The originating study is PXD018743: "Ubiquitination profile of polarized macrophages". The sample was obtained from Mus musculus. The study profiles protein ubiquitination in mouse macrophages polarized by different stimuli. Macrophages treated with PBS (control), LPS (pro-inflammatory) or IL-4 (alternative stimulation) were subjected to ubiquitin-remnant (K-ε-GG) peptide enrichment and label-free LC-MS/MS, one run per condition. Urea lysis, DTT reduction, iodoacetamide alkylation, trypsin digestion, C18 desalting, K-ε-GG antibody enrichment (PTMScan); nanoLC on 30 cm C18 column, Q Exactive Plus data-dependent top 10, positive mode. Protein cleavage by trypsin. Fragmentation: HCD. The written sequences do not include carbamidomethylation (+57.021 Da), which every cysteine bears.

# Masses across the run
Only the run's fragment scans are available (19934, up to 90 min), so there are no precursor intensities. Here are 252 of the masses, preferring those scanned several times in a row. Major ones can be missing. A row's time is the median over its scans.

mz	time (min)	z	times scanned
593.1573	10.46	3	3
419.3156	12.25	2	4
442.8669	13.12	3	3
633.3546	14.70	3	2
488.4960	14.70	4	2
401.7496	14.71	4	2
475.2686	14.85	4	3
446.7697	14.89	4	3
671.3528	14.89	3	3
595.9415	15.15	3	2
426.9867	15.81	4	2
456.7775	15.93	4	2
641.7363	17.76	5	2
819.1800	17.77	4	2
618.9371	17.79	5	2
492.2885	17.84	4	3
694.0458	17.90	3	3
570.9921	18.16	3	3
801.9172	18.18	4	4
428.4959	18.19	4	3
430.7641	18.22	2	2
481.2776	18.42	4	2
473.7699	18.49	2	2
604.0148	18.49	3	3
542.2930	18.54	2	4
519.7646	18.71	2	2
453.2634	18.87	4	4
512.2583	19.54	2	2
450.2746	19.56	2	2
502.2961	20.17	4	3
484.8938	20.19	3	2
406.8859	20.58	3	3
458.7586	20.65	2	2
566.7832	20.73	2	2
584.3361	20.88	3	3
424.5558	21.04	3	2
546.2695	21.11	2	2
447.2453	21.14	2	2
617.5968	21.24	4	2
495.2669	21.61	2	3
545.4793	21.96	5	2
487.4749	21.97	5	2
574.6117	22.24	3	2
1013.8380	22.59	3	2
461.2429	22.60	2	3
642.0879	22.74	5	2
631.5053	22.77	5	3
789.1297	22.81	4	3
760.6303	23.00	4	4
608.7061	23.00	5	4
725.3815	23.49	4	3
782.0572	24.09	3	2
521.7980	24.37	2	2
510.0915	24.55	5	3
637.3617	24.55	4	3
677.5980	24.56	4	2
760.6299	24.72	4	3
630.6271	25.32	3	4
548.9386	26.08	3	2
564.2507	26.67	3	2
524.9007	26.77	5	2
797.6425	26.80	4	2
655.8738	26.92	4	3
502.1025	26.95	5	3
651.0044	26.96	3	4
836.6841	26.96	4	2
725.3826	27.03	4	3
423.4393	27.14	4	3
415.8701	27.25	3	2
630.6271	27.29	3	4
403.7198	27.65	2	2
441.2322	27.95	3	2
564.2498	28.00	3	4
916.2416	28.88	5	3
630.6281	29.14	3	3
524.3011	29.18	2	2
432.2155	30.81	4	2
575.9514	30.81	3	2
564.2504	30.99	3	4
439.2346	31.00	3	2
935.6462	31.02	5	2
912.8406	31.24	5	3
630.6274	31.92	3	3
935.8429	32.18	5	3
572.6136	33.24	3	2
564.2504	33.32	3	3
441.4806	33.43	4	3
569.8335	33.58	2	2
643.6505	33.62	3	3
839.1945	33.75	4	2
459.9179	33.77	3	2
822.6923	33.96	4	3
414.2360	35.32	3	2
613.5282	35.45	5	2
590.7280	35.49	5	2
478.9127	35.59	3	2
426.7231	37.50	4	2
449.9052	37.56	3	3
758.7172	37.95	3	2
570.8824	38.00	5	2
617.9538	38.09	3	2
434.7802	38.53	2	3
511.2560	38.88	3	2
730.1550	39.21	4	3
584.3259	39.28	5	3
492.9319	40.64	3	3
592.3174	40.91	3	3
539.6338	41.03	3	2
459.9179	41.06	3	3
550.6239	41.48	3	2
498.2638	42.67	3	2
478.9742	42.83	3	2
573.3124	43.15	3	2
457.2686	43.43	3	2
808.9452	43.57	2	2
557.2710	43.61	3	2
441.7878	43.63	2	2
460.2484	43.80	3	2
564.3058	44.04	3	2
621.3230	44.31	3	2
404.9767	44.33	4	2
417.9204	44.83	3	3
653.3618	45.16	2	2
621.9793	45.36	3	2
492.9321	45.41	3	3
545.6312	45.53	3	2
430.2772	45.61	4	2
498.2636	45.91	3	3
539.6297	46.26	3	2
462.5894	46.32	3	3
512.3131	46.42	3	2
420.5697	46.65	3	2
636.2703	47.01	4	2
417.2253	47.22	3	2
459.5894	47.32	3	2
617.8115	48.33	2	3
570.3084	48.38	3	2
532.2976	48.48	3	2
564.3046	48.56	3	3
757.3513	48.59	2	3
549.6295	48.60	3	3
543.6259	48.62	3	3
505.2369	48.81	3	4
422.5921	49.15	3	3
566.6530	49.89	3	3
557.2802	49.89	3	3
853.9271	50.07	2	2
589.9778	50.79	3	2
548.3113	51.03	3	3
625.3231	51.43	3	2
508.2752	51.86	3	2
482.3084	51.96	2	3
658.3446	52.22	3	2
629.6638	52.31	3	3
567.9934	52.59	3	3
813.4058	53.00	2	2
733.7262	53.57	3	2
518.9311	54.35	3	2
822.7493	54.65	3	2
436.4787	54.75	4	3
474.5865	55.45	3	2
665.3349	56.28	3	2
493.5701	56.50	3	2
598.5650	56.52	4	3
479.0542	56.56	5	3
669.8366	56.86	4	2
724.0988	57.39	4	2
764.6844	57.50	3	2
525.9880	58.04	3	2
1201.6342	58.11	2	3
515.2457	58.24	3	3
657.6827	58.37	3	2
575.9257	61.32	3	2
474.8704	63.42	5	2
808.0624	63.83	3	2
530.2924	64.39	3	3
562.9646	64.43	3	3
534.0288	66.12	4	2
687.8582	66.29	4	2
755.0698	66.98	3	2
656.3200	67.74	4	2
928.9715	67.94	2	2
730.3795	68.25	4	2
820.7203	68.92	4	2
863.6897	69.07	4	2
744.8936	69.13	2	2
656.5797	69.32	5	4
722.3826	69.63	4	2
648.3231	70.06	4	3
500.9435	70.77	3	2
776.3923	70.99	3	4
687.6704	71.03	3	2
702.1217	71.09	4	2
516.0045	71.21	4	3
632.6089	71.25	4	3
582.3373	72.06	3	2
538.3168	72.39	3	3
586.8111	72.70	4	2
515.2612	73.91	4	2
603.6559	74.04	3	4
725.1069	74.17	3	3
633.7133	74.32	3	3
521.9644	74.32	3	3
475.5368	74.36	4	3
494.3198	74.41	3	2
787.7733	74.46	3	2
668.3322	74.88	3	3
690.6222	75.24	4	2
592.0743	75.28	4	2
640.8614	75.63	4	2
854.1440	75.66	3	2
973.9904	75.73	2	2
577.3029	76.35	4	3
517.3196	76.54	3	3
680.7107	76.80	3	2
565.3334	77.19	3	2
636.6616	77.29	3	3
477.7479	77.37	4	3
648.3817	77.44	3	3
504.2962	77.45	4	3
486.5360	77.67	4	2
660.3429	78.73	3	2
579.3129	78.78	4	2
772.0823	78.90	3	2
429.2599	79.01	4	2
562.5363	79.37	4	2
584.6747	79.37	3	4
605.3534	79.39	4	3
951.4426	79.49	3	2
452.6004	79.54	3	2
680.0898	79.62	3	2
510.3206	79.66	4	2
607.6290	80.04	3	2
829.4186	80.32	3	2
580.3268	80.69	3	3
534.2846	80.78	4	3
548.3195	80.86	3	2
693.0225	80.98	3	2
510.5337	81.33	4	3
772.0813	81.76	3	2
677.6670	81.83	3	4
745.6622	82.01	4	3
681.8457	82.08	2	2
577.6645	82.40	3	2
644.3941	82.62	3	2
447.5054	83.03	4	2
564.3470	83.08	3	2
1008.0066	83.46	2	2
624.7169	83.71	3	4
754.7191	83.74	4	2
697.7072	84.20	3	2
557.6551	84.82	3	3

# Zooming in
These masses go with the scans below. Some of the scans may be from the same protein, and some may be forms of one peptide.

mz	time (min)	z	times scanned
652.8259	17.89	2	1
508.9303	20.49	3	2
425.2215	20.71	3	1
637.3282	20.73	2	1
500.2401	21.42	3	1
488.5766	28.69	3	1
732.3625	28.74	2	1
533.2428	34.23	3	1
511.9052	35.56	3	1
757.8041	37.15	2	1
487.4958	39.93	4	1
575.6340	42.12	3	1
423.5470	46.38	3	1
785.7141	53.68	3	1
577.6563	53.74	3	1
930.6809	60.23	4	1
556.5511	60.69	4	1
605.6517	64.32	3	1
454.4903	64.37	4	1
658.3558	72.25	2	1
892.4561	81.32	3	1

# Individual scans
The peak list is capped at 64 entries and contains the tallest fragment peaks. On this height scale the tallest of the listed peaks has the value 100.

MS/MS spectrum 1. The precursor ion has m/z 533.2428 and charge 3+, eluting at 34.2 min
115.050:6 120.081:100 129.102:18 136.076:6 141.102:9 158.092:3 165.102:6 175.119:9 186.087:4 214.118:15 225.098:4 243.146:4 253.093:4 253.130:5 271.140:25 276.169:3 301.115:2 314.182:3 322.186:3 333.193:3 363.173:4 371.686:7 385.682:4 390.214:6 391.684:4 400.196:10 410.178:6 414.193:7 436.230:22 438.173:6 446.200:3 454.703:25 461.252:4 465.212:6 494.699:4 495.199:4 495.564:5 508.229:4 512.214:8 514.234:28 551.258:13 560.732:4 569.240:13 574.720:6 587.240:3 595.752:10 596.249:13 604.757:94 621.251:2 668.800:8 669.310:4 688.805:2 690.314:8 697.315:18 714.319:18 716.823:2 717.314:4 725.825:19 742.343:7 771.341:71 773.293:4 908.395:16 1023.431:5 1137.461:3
Peptide call: FK[+114.0429]ANDHGYDNFR - confident
Peak labels:
120.081 → immonium F
136.076 → immonium Y
158.092 → y1-NH3
175.119 → y1
186.087 → int. AN
225.098 → int. DH-CO
253.093 → int. DH
301.115 → int. AND
314.182 → int. K[+114.0429]A
322.186 → y2
390.214 → b2
414.193 → b6^2
436.230 → y3
438.173 → int. ANDH
454.703 → y7^2
461.252 → b3
512.214 → y8^2
551.258 → y4
560.732 → y9-NH3^2
569.240 → y9^2
595.752 → y10-H2O^2
596.249 → y10-NH3^2
604.757 → y10^2
690.314 → b5
714.319 → y5
716.823 → y11-H2O^2
717.314 → y11-NH3^2
725.825 → y11^2
771.341 → y6
908.395 → y7
1023.431 → y8
1137.461 → y9

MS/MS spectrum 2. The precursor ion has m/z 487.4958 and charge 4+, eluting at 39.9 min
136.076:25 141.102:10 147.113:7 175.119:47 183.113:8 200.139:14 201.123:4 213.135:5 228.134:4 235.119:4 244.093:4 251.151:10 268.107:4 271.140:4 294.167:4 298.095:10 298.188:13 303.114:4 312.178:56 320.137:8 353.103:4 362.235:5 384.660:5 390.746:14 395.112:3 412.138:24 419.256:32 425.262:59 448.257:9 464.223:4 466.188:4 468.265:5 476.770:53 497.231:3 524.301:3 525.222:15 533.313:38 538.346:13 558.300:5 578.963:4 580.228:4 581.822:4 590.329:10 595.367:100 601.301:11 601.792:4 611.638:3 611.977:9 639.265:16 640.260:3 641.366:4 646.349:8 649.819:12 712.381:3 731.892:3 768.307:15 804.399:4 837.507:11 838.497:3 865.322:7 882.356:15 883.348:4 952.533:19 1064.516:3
Peptide call: NCHLNENIDK[+114.0429]GLLHR - confident
Peak labels:
175.119 → y1
200.139 → int. LN-CO
213.135 → y3^2
228.134 → int. LN
244.093 → int. NE
251.151 → int. HL
294.167 → y2-H2O
298.095 → int. CH
298.188 → y5^2
312.178 → y2
320.137 → b5^2
384.660 → b6^2
395.112 → b3-NH3
412.138 → b3
419.256 → y6^2
425.262 → y3
476.770 → y7^2
497.231 → a4
524.301 → y8-H2O^2
525.222 → b4
533.313 → y8^2
538.346 → y4
558.300 → y13^3
581.822 → y9-NH3^2
590.329 → y9^2
595.367 → y5
611.638 → y14^3
639.265 → b5
768.307 → b6
837.507 → y6
865.322 → b7-NH3
882.356 → b7
952.533 → y7

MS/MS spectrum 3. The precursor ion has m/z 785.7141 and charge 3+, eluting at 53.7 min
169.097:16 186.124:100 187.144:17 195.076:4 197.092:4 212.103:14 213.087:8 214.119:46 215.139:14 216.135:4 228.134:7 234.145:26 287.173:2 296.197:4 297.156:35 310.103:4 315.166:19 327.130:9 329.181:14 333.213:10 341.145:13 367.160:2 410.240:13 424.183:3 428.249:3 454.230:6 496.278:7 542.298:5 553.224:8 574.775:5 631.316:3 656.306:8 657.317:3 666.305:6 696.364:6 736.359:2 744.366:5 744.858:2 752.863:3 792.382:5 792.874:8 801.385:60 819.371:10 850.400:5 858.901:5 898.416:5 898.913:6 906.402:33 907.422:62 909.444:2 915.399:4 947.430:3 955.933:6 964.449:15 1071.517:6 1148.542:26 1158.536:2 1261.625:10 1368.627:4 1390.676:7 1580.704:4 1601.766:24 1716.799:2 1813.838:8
Peptide call: NVTLNPDPNEIK[+114.0429]SYCYVSK - confident
Peak labels:
186.124 → a2
187.144 → int. TL-CO
197.092 → b2-NH3
212.103 → int. NP
213.087 → int. PD
214.119 → b2
215.139 → int. TL
216.135 → y2-H2O
228.134 → int. LN
234.145 → y2
287.173 → a3
297.156 → b3-H2O
315.166 → b3
327.130 → int. NPD
329.181 → int. TLN
333.213 → y3
341.145 → int. PNE
410.240 → b4-H2O
424.183 → int. NPDP
428.249 → b4
454.230 → int. PNEI
496.278 → y4
542.298 → b5
553.224 → int. PDPNE
574.775 → y8^2
631.316 → y9^2
656.306 → y5
666.305 → int. PDPNEI
696.364 → int. PNEIK[+114.0429]
736.359 → b7-H2O
752.863 → y11^2
792.382 → y12-H2O^2
792.874 → y12-NH3^2
801.385 → y12^2
819.371 → y6
858.901 → y13^2
898.416 → y14-H2O^2
898.913 → y14-NH3^2
906.402 → y7
907.422 → y14^2
955.933 → y15-NH3^2
964.449 → y15^2
1071.517 → y17^2
1148.542 → y8
1261.625 → y9
1390.676 → y10
1601.766 → y12
1716.799 → y13
1813.838 → y14

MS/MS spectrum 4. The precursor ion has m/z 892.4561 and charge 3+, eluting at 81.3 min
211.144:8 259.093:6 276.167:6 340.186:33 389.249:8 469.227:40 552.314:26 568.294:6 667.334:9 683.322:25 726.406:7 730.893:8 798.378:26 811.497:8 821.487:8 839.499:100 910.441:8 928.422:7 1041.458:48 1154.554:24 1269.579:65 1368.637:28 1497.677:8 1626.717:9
Peptide call: LK[+114.0429]AELGIPLEEVDLNEMDYLTR - confident
Peak labels:
211.144 → int. IP
259.093 → int. EE
276.167 → y2
340.186 → int. PLE
389.249 → y3
469.227 → int. PLEE
552.314 → y4
568.294 → int. PLEEV
667.334 → y5
683.322 → int. PLEEVD
726.406 → b6
798.378 → y6
811.497 → a7
821.487 → b7-H2O
839.499 → b7
910.441 → y15-NH3^2
1041.458 → y8
1154.554 → y9
1269.579 → y10
1368.637 → y11
1497.677 → y12
1626.717 → y13

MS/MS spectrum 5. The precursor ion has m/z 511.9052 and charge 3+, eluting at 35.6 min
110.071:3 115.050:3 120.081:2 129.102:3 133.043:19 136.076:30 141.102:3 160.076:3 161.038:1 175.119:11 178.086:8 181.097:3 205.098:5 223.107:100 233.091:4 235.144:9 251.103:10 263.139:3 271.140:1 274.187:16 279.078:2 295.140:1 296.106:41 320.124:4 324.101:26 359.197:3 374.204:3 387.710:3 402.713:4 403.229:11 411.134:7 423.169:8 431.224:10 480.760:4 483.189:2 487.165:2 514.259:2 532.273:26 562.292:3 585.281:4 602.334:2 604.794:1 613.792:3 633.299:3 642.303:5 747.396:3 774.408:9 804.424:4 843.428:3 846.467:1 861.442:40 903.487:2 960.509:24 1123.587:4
Peptide call: SYCYVSK[+114.0429]EEVR - confident
Peak labels:
133.043 → immonium C(cam)
136.076 → immonium Y
175.119 → y1
223.107 → a2
233.091 → b2-H2O
235.144 → int. YV-CO
251.103 → b2
263.139 → int. YV
274.187 → y2
296.106 → int. YC-CO
324.101 → int. YC
387.710 → y5^2
403.229 → y3
411.134 → b3
423.169 → int. CYV
431.224 → y6^2
480.760 → y7^2
487.165 → int. YCY
514.259 → y4-H2O
532.273 → y4
562.292 → y8^2
633.299 → y9-H2O^2
642.303 → y9^2
774.408 → y5
843.428 → y6-H2O
861.442 → y6
960.509 → y7
1123.587 → y8

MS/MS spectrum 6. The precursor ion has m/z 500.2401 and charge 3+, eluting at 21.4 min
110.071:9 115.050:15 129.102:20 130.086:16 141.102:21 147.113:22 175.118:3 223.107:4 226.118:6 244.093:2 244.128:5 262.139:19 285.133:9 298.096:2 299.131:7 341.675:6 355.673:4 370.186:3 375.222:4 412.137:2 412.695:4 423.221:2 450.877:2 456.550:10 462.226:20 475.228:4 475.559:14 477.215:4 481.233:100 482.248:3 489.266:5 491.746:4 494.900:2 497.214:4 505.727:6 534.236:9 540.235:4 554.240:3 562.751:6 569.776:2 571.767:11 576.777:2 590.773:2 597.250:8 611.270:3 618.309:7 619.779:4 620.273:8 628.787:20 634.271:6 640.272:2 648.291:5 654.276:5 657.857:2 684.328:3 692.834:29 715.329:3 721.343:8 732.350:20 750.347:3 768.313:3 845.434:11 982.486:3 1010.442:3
Peptide call: K[+114.0429]NCHLNENIDK - confident
Peak labels:
110.071 → immonium H
129.102 → y1-H2O
130.086 → y1-NH3
147.113 → y1
244.128 → y2-H2O
262.139 → y2
375.222 → y3
412.137 → int. NCH
423.221 → y7^2
489.266 → y4
491.746 → y8^2
497.214 → b7-NH3^2
505.727 → b7^2
554.240 → b8-NH3^2
562.751 → b8^2
571.767 → y9^2
618.309 → y5
619.779 → y10-H2O^2
620.273 → y10-NH3^2
628.787 → y10^2
654.276 → b4
715.329 → y6-NH3
732.350 → y6
845.434 → y7
982.486 → y8
1010.442 → b7

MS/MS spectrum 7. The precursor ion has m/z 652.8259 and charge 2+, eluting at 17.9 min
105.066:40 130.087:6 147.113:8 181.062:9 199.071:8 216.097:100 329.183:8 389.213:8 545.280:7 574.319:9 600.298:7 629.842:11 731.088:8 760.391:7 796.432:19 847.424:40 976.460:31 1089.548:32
Peptide call: SQLESK[+114.0429]ENQK - confident
Peak labels:
130.087 → y1-NH3
147.113 → y1
199.071 → b2-NH3
216.097 → b2
329.183 → b3
389.213 → y3
545.280 → y8^2
600.298 → y9-H2O^2
760.391 → y5
847.424 → y6
976.460 → y7
1089.548 → y8

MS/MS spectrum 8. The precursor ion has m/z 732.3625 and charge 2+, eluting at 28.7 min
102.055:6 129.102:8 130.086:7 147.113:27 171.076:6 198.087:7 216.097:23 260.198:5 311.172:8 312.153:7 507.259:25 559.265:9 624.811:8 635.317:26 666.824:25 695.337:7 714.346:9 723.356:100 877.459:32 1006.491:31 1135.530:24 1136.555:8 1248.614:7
Peptide call: QSLEEK[+114.0429]QSCLK - confident
Peak labels:
102.055 → immonium E
129.102 → y1-H2O
130.086 → y1-NH3
147.113 → y1
198.087 → b2-H2O
216.097 → b2
260.198 → y2
311.172 → b3-H2O
312.153 → b3-NH3
507.259 → y4
559.265 → y8-H2O^2
624.811 → y9^2
635.317 → y5
723.356 → parent-H2O^2
877.459 → y6
1006.491 → y7
1135.530 → y8
1248.614 → y9

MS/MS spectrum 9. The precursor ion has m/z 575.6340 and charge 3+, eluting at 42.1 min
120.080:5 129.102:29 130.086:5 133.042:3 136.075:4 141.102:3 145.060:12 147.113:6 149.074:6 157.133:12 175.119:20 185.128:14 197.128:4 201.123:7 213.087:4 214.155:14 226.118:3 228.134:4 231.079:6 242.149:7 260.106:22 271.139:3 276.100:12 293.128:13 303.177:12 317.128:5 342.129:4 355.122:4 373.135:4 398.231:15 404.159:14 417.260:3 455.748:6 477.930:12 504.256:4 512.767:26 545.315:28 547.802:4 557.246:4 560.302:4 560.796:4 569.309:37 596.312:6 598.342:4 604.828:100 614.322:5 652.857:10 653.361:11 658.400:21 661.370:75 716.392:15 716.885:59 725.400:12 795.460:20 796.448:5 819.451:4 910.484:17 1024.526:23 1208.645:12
Peptide call: SGMQIALNDHLK[+114.0429]QR - confident
Peak labels:
145.060 → b2
157.133 → int. IA-CO
175.119 → y1
185.128 → int. IA
214.155 → int. QI-CO
228.134 → int. LN
242.149 → int. QI
260.106 → int. MQ
276.100 → b3
303.177 → y2
317.128 → int. GMQ
398.231 → y5^2
404.159 → b4
455.748 → y6^2
504.256 → y7-NH3^2
512.767 → y7^2
545.315 → y3
560.302 → y8-H2O^2
560.796 → y8-NH3^2
569.309 → y8^2
596.312 → y9-NH3^2
604.828 → y9^2
652.857 → y10-NH3^2
653.361 → y10-NH3^2+i
658.400 → y4
661.370 → y10^2
716.392 → y11-H2O^2
716.885 → y11-NH3^2
725.400 → y11^2
795.460 → y5
910.484 → y6
1024.526 → y7
1208.645 → y9

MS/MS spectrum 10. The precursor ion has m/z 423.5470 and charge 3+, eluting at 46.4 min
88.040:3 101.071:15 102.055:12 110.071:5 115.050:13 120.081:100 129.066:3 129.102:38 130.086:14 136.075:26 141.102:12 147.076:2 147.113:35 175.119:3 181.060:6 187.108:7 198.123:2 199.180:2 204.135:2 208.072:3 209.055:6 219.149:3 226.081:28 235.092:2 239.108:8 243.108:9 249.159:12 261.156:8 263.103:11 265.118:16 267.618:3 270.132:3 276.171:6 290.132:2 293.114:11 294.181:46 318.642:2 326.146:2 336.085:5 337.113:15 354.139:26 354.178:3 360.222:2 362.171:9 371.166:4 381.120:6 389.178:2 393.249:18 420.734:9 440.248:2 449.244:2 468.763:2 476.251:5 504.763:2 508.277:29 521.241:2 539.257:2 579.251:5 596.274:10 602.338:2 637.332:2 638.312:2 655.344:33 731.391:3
Peptide call: ENQK[+114.0429]FDVFK - confident
Peak labels:
88.040 → immonium D
101.071 → immonium Q
102.055 → a1
120.081 → immonium F
129.102 → y1-H2O
130.086 → y1-NH3
147.113 → y1
226.081 → b2-H2O
243.108 → int. NQ
263.103 → int. FD
276.171 → y2-H2O
294.181 → y2
354.139 → b3-H2O
362.171 → int. FDV
393.249 → y3
449.244 → y6^2
504.763 → y7-NH3^2
508.277 → y4
596.274 → b4-H2O
637.332 → y5-H2O
638.312 → y5-NH3
655.344 → y5

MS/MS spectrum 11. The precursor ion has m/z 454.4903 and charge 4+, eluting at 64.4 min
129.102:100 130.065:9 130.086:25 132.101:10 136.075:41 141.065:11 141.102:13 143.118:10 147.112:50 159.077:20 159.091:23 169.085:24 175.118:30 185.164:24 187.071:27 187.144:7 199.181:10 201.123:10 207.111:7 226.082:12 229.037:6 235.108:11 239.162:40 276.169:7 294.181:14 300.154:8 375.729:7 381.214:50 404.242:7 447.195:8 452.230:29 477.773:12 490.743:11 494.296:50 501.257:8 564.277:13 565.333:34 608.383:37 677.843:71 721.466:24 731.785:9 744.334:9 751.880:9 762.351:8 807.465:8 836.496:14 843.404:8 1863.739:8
Peptide call: ENQKFDVFK[+114.0429]AISFK - confident
Peak labels:
129.102 → y1-H2O
130.086 → y1-NH3
147.112 → y1
226.082 → b2-H2O
276.169 → y2-H2O
294.181 → y2
381.214 → y3
404.242 → y6^2
477.773 → y7^2
494.296 → y4
565.333 → y5
744.334 → b6-H2O
762.351 → b6
807.465 → y6
843.404 → b7-H2O

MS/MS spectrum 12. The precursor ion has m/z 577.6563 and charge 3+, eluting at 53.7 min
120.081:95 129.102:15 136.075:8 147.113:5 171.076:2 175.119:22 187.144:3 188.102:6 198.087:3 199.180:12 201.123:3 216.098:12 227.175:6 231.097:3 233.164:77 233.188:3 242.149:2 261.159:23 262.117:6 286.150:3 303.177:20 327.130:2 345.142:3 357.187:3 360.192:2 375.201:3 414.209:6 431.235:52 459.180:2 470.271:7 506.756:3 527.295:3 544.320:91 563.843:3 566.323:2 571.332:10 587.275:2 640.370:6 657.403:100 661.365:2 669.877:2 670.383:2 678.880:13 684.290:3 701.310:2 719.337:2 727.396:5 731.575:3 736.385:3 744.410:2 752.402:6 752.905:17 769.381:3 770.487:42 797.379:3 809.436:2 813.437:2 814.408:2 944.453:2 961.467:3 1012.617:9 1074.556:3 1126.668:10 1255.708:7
Peptide call: LFNTENK[+114.0429]LLLQQR - confident
Peak labels:
120.081 → immonium F
175.119 → y1
188.102 → int. NT-CO
198.087 → int. NT-H2O
199.180 → int. LL-CO
216.098 → int. NT
227.175 → int. LL
231.097 → int. TE
233.164 → a2
242.149 → int. LQ
261.159 → b2
262.117 → int. FN
286.150 → y2-NH3
303.177 → y2
327.130 → int. NTE-H2O
345.142 → int. NTE
357.187 → b3-H2O
375.201 → b3
414.209 → y3-NH3
431.235 → y3
459.180 → int. NTEN
470.271 → int. NK[+114.0429]L
527.295 → y4-NH3
544.320 → y4
563.843 → y8^2
587.275 → b5-H2O
657.403 → y5
669.877 → y10-H2O^2
670.383 → y10-H2O^2+i
678.880 → y10^2
719.337 → b6
727.396 → y11-NH3^2
770.487 → y6
809.436 → y12^2
944.453 → b7-NH3
961.467 → b7
1012.617 → y7
1074.556 → b8
1126.668 → y8
1255.708 → y9

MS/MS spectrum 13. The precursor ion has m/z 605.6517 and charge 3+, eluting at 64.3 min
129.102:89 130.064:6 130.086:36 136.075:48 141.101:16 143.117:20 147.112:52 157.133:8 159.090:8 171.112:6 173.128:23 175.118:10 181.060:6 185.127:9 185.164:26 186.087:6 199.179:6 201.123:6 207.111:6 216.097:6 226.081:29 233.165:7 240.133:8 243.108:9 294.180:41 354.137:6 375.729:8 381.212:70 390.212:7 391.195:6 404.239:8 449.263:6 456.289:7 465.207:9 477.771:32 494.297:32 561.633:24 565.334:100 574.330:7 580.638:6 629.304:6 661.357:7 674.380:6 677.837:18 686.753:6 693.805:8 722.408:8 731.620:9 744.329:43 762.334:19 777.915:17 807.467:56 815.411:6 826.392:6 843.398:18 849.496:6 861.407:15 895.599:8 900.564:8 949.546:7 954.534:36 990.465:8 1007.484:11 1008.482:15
Same neutral mass as scan 11, in a different charge state and at about the same time. Recurring here: that scan's y1, y2, y3, y4, y5, y6, y6^2 and y7^2.
Peptide call: ENQKFDVFK[+114.0429]AISFK - confident
Peak labels:
129.102 → y1-H2O
130.086 → y1-NH3
147.112 → y1
157.133 → int. AI-CO
173.128 → int. IS-CO
185.127 → int. AI
201.123 → int. IS
216.097 → a2
226.081 → b2-H2O
243.108 → int. NQ
294.180 → y2
354.137 → b3-H2O
381.212 → y3
390.212 → int. FK[+114.0429]
391.195 → int. KFD
404.239 → y6^2
477.771 → y7^2
494.297 → y4
565.334 → y5
574.330 → int. FK[+114.0429]AI
629.304 → b5-H2O
722.408 → y11^2
744.329 → b6-H2O
762.334 → b6
777.915 → y12-NH3^2
807.467 → y6
843.398 → b7-H2O
861.407 → b7
954.534 → y7
990.465 → b8-H2O
1008.482 → b8

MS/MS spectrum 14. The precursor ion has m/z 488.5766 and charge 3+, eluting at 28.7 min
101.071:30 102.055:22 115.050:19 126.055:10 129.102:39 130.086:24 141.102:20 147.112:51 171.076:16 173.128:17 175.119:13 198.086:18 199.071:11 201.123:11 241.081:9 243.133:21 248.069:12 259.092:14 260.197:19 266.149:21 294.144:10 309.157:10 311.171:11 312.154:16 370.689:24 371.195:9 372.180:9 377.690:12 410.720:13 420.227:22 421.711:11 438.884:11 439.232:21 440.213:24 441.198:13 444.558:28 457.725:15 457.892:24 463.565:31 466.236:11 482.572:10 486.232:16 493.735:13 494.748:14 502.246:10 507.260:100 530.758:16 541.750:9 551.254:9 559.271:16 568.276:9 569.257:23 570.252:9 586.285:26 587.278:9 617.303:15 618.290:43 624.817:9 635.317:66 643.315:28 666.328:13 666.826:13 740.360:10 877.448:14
The same neutral mass as scan 8, at another charge and at about the same time. Recurring here: scan 8's y1, y2, y4, y5, y6 and y9^2.
Peptide call: QSLEEK[+114.0429]QSCLK - confident
Peak labels:
101.071 → a1
102.055 → immonium E
129.102 → y1-H2O
130.086 → y1-NH3
147.112 → y1
173.128 → int. SL-CO
198.086 → b2-H2O
199.071 → b2-NH3
201.123 → int. SL
241.081 → int. EE-H2O
243.133 → int. LE
248.069 → int. SC
259.092 → int. EE
260.197 → y2
309.157 → y5-H2O^2
311.171 → b3-H2O
312.154 → b3-NH3
420.227 → y3
439.232 → y6^2
440.213 → b4-H2O
441.198 → b4-NH3
482.572 → parent-H2O^3
494.748 → y7-H2O^2
507.260 → y4
559.271 → y8-H2O^2
568.276 → y8^2
569.257 → b5-H2O
587.278 → int. EK[+114.0429]QS
617.303 → y5-H2O
618.290 → y5-NH3
624.817 → y9^2
635.317 → y5
877.448 → y6

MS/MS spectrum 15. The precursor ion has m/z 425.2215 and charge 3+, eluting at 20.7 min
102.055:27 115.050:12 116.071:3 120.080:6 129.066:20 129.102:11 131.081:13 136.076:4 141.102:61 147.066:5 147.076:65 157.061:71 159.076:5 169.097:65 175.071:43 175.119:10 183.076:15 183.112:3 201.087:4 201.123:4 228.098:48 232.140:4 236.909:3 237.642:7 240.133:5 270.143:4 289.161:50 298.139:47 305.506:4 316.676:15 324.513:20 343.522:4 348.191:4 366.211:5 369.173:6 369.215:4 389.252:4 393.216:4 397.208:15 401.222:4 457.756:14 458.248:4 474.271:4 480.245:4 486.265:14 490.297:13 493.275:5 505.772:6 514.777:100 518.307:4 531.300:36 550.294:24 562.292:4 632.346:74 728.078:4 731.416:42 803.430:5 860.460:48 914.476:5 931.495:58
Peptide call: SSAPAEVTK[+114.0429]GGR - confident
Peak labels:
102.055 → immonium E
115.050 → int. GG
131.081 → int. SA-CO
141.102 → int. AP-CO
147.076 → a2
157.061 → b2-H2O
159.076 → int. SA
169.097 → int. AP
175.071 → b2
175.119 → y1
183.076 → int. AE-H2O
183.112 → int. VT-H2O
201.087 → int. AE
201.123 → int. VT
228.098 → b3-H2O
232.140 → y2
240.133 → int. APA
289.161 → y3
298.139 → int. PAE
316.676 → y5^2
343.522 → y9^3
366.211 → y6^2
369.173 → int. APAE
397.208 → int. PAEV
505.772 → y9-H2O^2
514.777 → y9^2
531.300 → y4
550.294 → y10^2
632.346 → y5
731.416 → y6
860.460 → y7
914.476 → y8-NH3
931.495 → y8

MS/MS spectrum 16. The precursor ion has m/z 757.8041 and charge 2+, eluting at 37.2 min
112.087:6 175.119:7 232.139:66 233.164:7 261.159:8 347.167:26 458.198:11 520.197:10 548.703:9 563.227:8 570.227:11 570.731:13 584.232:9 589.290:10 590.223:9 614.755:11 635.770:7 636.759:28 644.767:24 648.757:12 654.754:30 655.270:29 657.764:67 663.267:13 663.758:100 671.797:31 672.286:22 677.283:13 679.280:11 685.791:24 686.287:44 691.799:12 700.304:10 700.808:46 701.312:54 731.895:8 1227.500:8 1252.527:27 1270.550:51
Peptide call: none found

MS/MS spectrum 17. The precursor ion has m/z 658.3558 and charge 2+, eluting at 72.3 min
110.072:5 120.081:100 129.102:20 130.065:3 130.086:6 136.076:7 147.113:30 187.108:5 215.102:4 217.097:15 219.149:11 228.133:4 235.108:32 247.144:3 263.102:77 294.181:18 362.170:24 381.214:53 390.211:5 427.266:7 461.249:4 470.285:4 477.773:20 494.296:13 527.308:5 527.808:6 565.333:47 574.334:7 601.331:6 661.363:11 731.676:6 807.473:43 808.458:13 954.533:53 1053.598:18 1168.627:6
Against scan 11, this peptide measures about 499.24 Da lighter. Recurring here: that scan's y1, y2, y3, y4, y5, y6 and y7^2.
Peptide call: FDVFK[+114.0429]AISFK - confident
Peak labels:
120.081 → immonium F
129.102 → y1-H2O
130.086 → y1-NH3
147.113 → y1
187.108 → int. DV-CO
215.102 → int. DV
219.149 → int. VF-CO
235.108 → a2
247.144 → int. VF
263.102 → b2
294.181 → y2
362.170 → b3
381.214 → y3
390.211 → int. FK[+114.0429]
427.266 → int. K[+114.0429]AI
461.249 → int. FK[+114.0429]A
477.773 → y7^2
494.296 → y4
527.308 → y8^2
527.808 → y8^2+i
565.333 → y5
574.334 → int. FK[+114.0429]AI
807.473 → y6
954.533 → y7
1053.598 → y8
1168.627 → y9

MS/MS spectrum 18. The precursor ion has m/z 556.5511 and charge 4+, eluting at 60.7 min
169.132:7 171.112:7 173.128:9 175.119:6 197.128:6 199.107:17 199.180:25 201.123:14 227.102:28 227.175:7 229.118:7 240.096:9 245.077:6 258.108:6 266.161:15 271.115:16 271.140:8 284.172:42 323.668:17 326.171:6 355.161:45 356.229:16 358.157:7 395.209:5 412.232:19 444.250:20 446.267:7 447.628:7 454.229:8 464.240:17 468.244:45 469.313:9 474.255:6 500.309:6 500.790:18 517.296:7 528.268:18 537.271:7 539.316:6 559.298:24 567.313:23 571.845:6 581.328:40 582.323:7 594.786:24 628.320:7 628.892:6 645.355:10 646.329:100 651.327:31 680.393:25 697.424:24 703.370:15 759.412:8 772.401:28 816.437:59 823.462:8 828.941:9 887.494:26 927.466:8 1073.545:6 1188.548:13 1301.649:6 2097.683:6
Peptide call: VPEQLLK[+114.0429]LDEQGLSFQHK - confident
Peak labels:
169.132 → a2
171.112 → int. GL
173.128 → int. LS-CO
197.128 → b2
199.107 → int. PE-CO
199.180 → int. LL-CO
201.123 → int. LS
227.102 → int. PE
227.175 → int. LL
229.118 → int. LD
240.096 → int. EQ-H2O
245.077 → int. DE
258.108 → int. EQ
266.161 → y2-H2O
284.172 → y2
323.668 → y5^2
326.171 → b3
355.161 → int. PEQ
356.229 → int. LK[+114.0429]
412.232 → y3
454.229 → b4
464.240 → y8-NH3^2
468.244 → int. PEQL
469.313 → int. LLK[+114.0429]
528.268 → y9-H2O^2
537.271 → y9^2
539.316 → a5
559.298 → y4
567.313 → b5
581.328 → int. PEQLL
594.786 → y10^2
628.320 → y5-H2O
646.329 → y5
651.327 → y11^2
680.393 → b6
759.412 → y6
772.401 → y12^2
816.437 → y7
823.462 → int. PEQLLK[+114.0429]
828.941 → y13^2
927.466 → y8-NH3
1073.545 → y9
1301.649 → y11

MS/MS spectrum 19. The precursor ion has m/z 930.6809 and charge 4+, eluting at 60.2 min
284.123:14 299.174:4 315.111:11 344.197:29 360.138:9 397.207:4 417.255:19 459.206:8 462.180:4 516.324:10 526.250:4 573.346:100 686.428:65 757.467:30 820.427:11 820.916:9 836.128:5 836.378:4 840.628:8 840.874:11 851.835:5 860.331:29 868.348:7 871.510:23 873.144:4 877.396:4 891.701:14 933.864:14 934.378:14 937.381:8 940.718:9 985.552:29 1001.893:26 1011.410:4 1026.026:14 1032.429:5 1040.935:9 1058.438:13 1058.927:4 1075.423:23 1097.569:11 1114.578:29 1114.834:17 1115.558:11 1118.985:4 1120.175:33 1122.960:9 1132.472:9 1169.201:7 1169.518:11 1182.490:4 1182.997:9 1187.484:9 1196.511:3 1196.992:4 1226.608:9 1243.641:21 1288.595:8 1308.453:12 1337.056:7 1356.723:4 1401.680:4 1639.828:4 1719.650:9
Peptide call: ITFPGCFTNSCCSHPLSNPGELEENNAIGVK[+114.0429]R - probable
Peak labels:
284.123 → int. PGE
315.111 → int. PGC
344.197 → b3-H2O
397.207 → int. PGEL
417.255 → y2
462.180 → int. FPGC
516.324 → y3
526.250 → int. PGELE
573.346 → y4
686.428 → y5
757.467 → y6
820.427 → y14^2
871.510 → y7
985.552 → y8
1026.026 → y18^2
1032.429 → b18-NH3^2
1040.935 → b18^2
1097.569 → y9-NH3
1120.175 → y29^3
1169.201 → y30^3
1182.490 → b21^2
1182.997 → b21^2+i
1226.608 → y10-NH3
1243.641 → y10
1356.723 → y11
1639.828 → y14

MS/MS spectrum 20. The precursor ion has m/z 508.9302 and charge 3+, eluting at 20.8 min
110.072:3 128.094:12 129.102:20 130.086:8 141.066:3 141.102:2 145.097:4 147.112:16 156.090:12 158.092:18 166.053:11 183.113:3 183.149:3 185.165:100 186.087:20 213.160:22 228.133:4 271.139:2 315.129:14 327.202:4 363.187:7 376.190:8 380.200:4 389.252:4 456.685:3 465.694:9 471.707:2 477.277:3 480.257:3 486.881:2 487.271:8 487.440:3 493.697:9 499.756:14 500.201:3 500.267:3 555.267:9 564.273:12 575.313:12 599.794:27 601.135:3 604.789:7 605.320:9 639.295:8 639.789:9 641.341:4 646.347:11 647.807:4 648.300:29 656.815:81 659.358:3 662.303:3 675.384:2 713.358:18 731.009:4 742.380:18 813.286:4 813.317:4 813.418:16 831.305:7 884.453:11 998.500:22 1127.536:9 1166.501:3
Peptide call: VINAENAAHK[+114.0429]SEK - confident
Peak labels:
110.072 → immonium H
129.102 → y1-H2O
130.086 → y1-NH3
147.112 → y1
158.092 → int. NA-CO
185.165 → a2
186.087 → int. NA
213.160 → b2
228.133 → int. IN
315.129 → int. NAE
327.202 → b3
363.187 → y3
499.756 → y8^2
555.267 → y9-H2O^2
564.273 → y9^2
599.794 → y10^2
605.320 → y4
647.807 → y11-H2O^2
648.300 → y11-NH3^2
656.815 → y11^2
713.358 → y12^2
742.380 → y5
813.418 → y6
884.453 → y7
998.500 → y8
1127.536 → y9

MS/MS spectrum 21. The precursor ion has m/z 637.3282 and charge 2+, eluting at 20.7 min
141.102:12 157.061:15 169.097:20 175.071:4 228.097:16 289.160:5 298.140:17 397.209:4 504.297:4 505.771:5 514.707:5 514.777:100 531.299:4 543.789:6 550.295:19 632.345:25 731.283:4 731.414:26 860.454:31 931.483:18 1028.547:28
Same neutral mass as scan 15, in a different charge state and at about the same time. Recurring here: scan 15's b2, y3, y4, y5, y6, y7, y9^2 and y10^2.
Peptide call: SSAPAEVTK[+114.0429]GGR - confident
Peak labels:
141.102 → int. AP-CO
157.061 → b2-H2O
169.097 → int. AP
175.071 → b2
228.097 → b3-H2O
289.160 → y3
298.140 → int. PAE
397.209 → int. PAEV
505.771 → y9-H2O^2
514.777 → y9^2
531.299 → y4
550.295 → y10^2
632.345 → y5
731.414 → y6
860.454 → y7
1028.547 → y9

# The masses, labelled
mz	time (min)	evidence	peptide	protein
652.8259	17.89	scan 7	SQLESK[+114.0429]ENQK	Cstb
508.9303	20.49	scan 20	VINAENAAHK[+114.0429]SEK	Sipa1l2 (or a close relative)
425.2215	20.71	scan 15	SSAPAEVTK[+114.0429]GGR	Ednrb
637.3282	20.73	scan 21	SSAPAEVTK[+114.0429]GGR	Ednrb
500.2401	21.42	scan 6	K[+114.0429]NCHLNENIDK	Idi1
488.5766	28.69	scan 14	QSLEEK[+114.0429]QSCLK	Ednrb
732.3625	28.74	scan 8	QSLEEK[+114.0429]QSCLK	Ednrb
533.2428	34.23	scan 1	FK[+114.0429]ANDHGYDNFR	Ednrb
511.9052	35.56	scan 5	SYCYVSK[+114.0429]EEVR	Idi1
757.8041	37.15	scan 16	unknown	-
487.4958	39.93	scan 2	NCHLNENIDK[+114.0429]GLLHR	Idi1
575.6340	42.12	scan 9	SGMQIALNDHLK[+114.0429]QR	Ednrb
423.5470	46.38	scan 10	ENQK[+114.0429]FDVFK	Cstb
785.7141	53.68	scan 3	NVTLNPDPNEIK[+114.0429]SYCYVSK	Idi1
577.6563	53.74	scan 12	LFNTENK[+114.0429]LLLQQR	Idi1
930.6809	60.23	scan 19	ITFPGCFTNSCCSHPLSNPGELEENNAIGVK[+114.0429]R	Idi1
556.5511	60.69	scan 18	VPEQLLK[+114.0429]LDEQGLSFQHK	Sipa1l2
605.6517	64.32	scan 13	ENQKFDVFK[+114.0429]AISFK	Cstb
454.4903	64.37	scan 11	ENQKFDVFK[+114.0429]AISFK	Cstb
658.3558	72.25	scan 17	FDVFK[+114.0429]AISFK	Cstb
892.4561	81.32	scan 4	LK[+114.0429]AELGIPLEEVDLNEMDYLTR	Idi1

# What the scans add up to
- Scans 1, 8, 9, 14, 15 and 21: 4 peptides of Endothelin receptor type B (Ednrb, P48302). These scans cover residues 66-77, 305-318 and 412-434 of its 442 residues.
- Scans 2, 3, 4, 5, 6, 12 and 19: 7 peptides of Isopentenyl-diphosphate Delta-isomerase 1 (Idi1, P58044). These scans cover residues 37-52, 58-70, 75-106, 112-133 and 158-180 of its 227 residues.
- Scans 7, 10, 11, 13 and 17: 4 peptides of Cystatin-B (Cstb, Q62426). These scans cover residues 25-44 of its 98 residues.
- Scans 18 and 20: 2 peptides of Signal-induced proliferation-associated 1-like protein 2 (Sipa1l2, Q80TE4). These scans cover residues 592-609 and 785-797 of its 1722 residues. 1 of the peptides could also come from a close relative.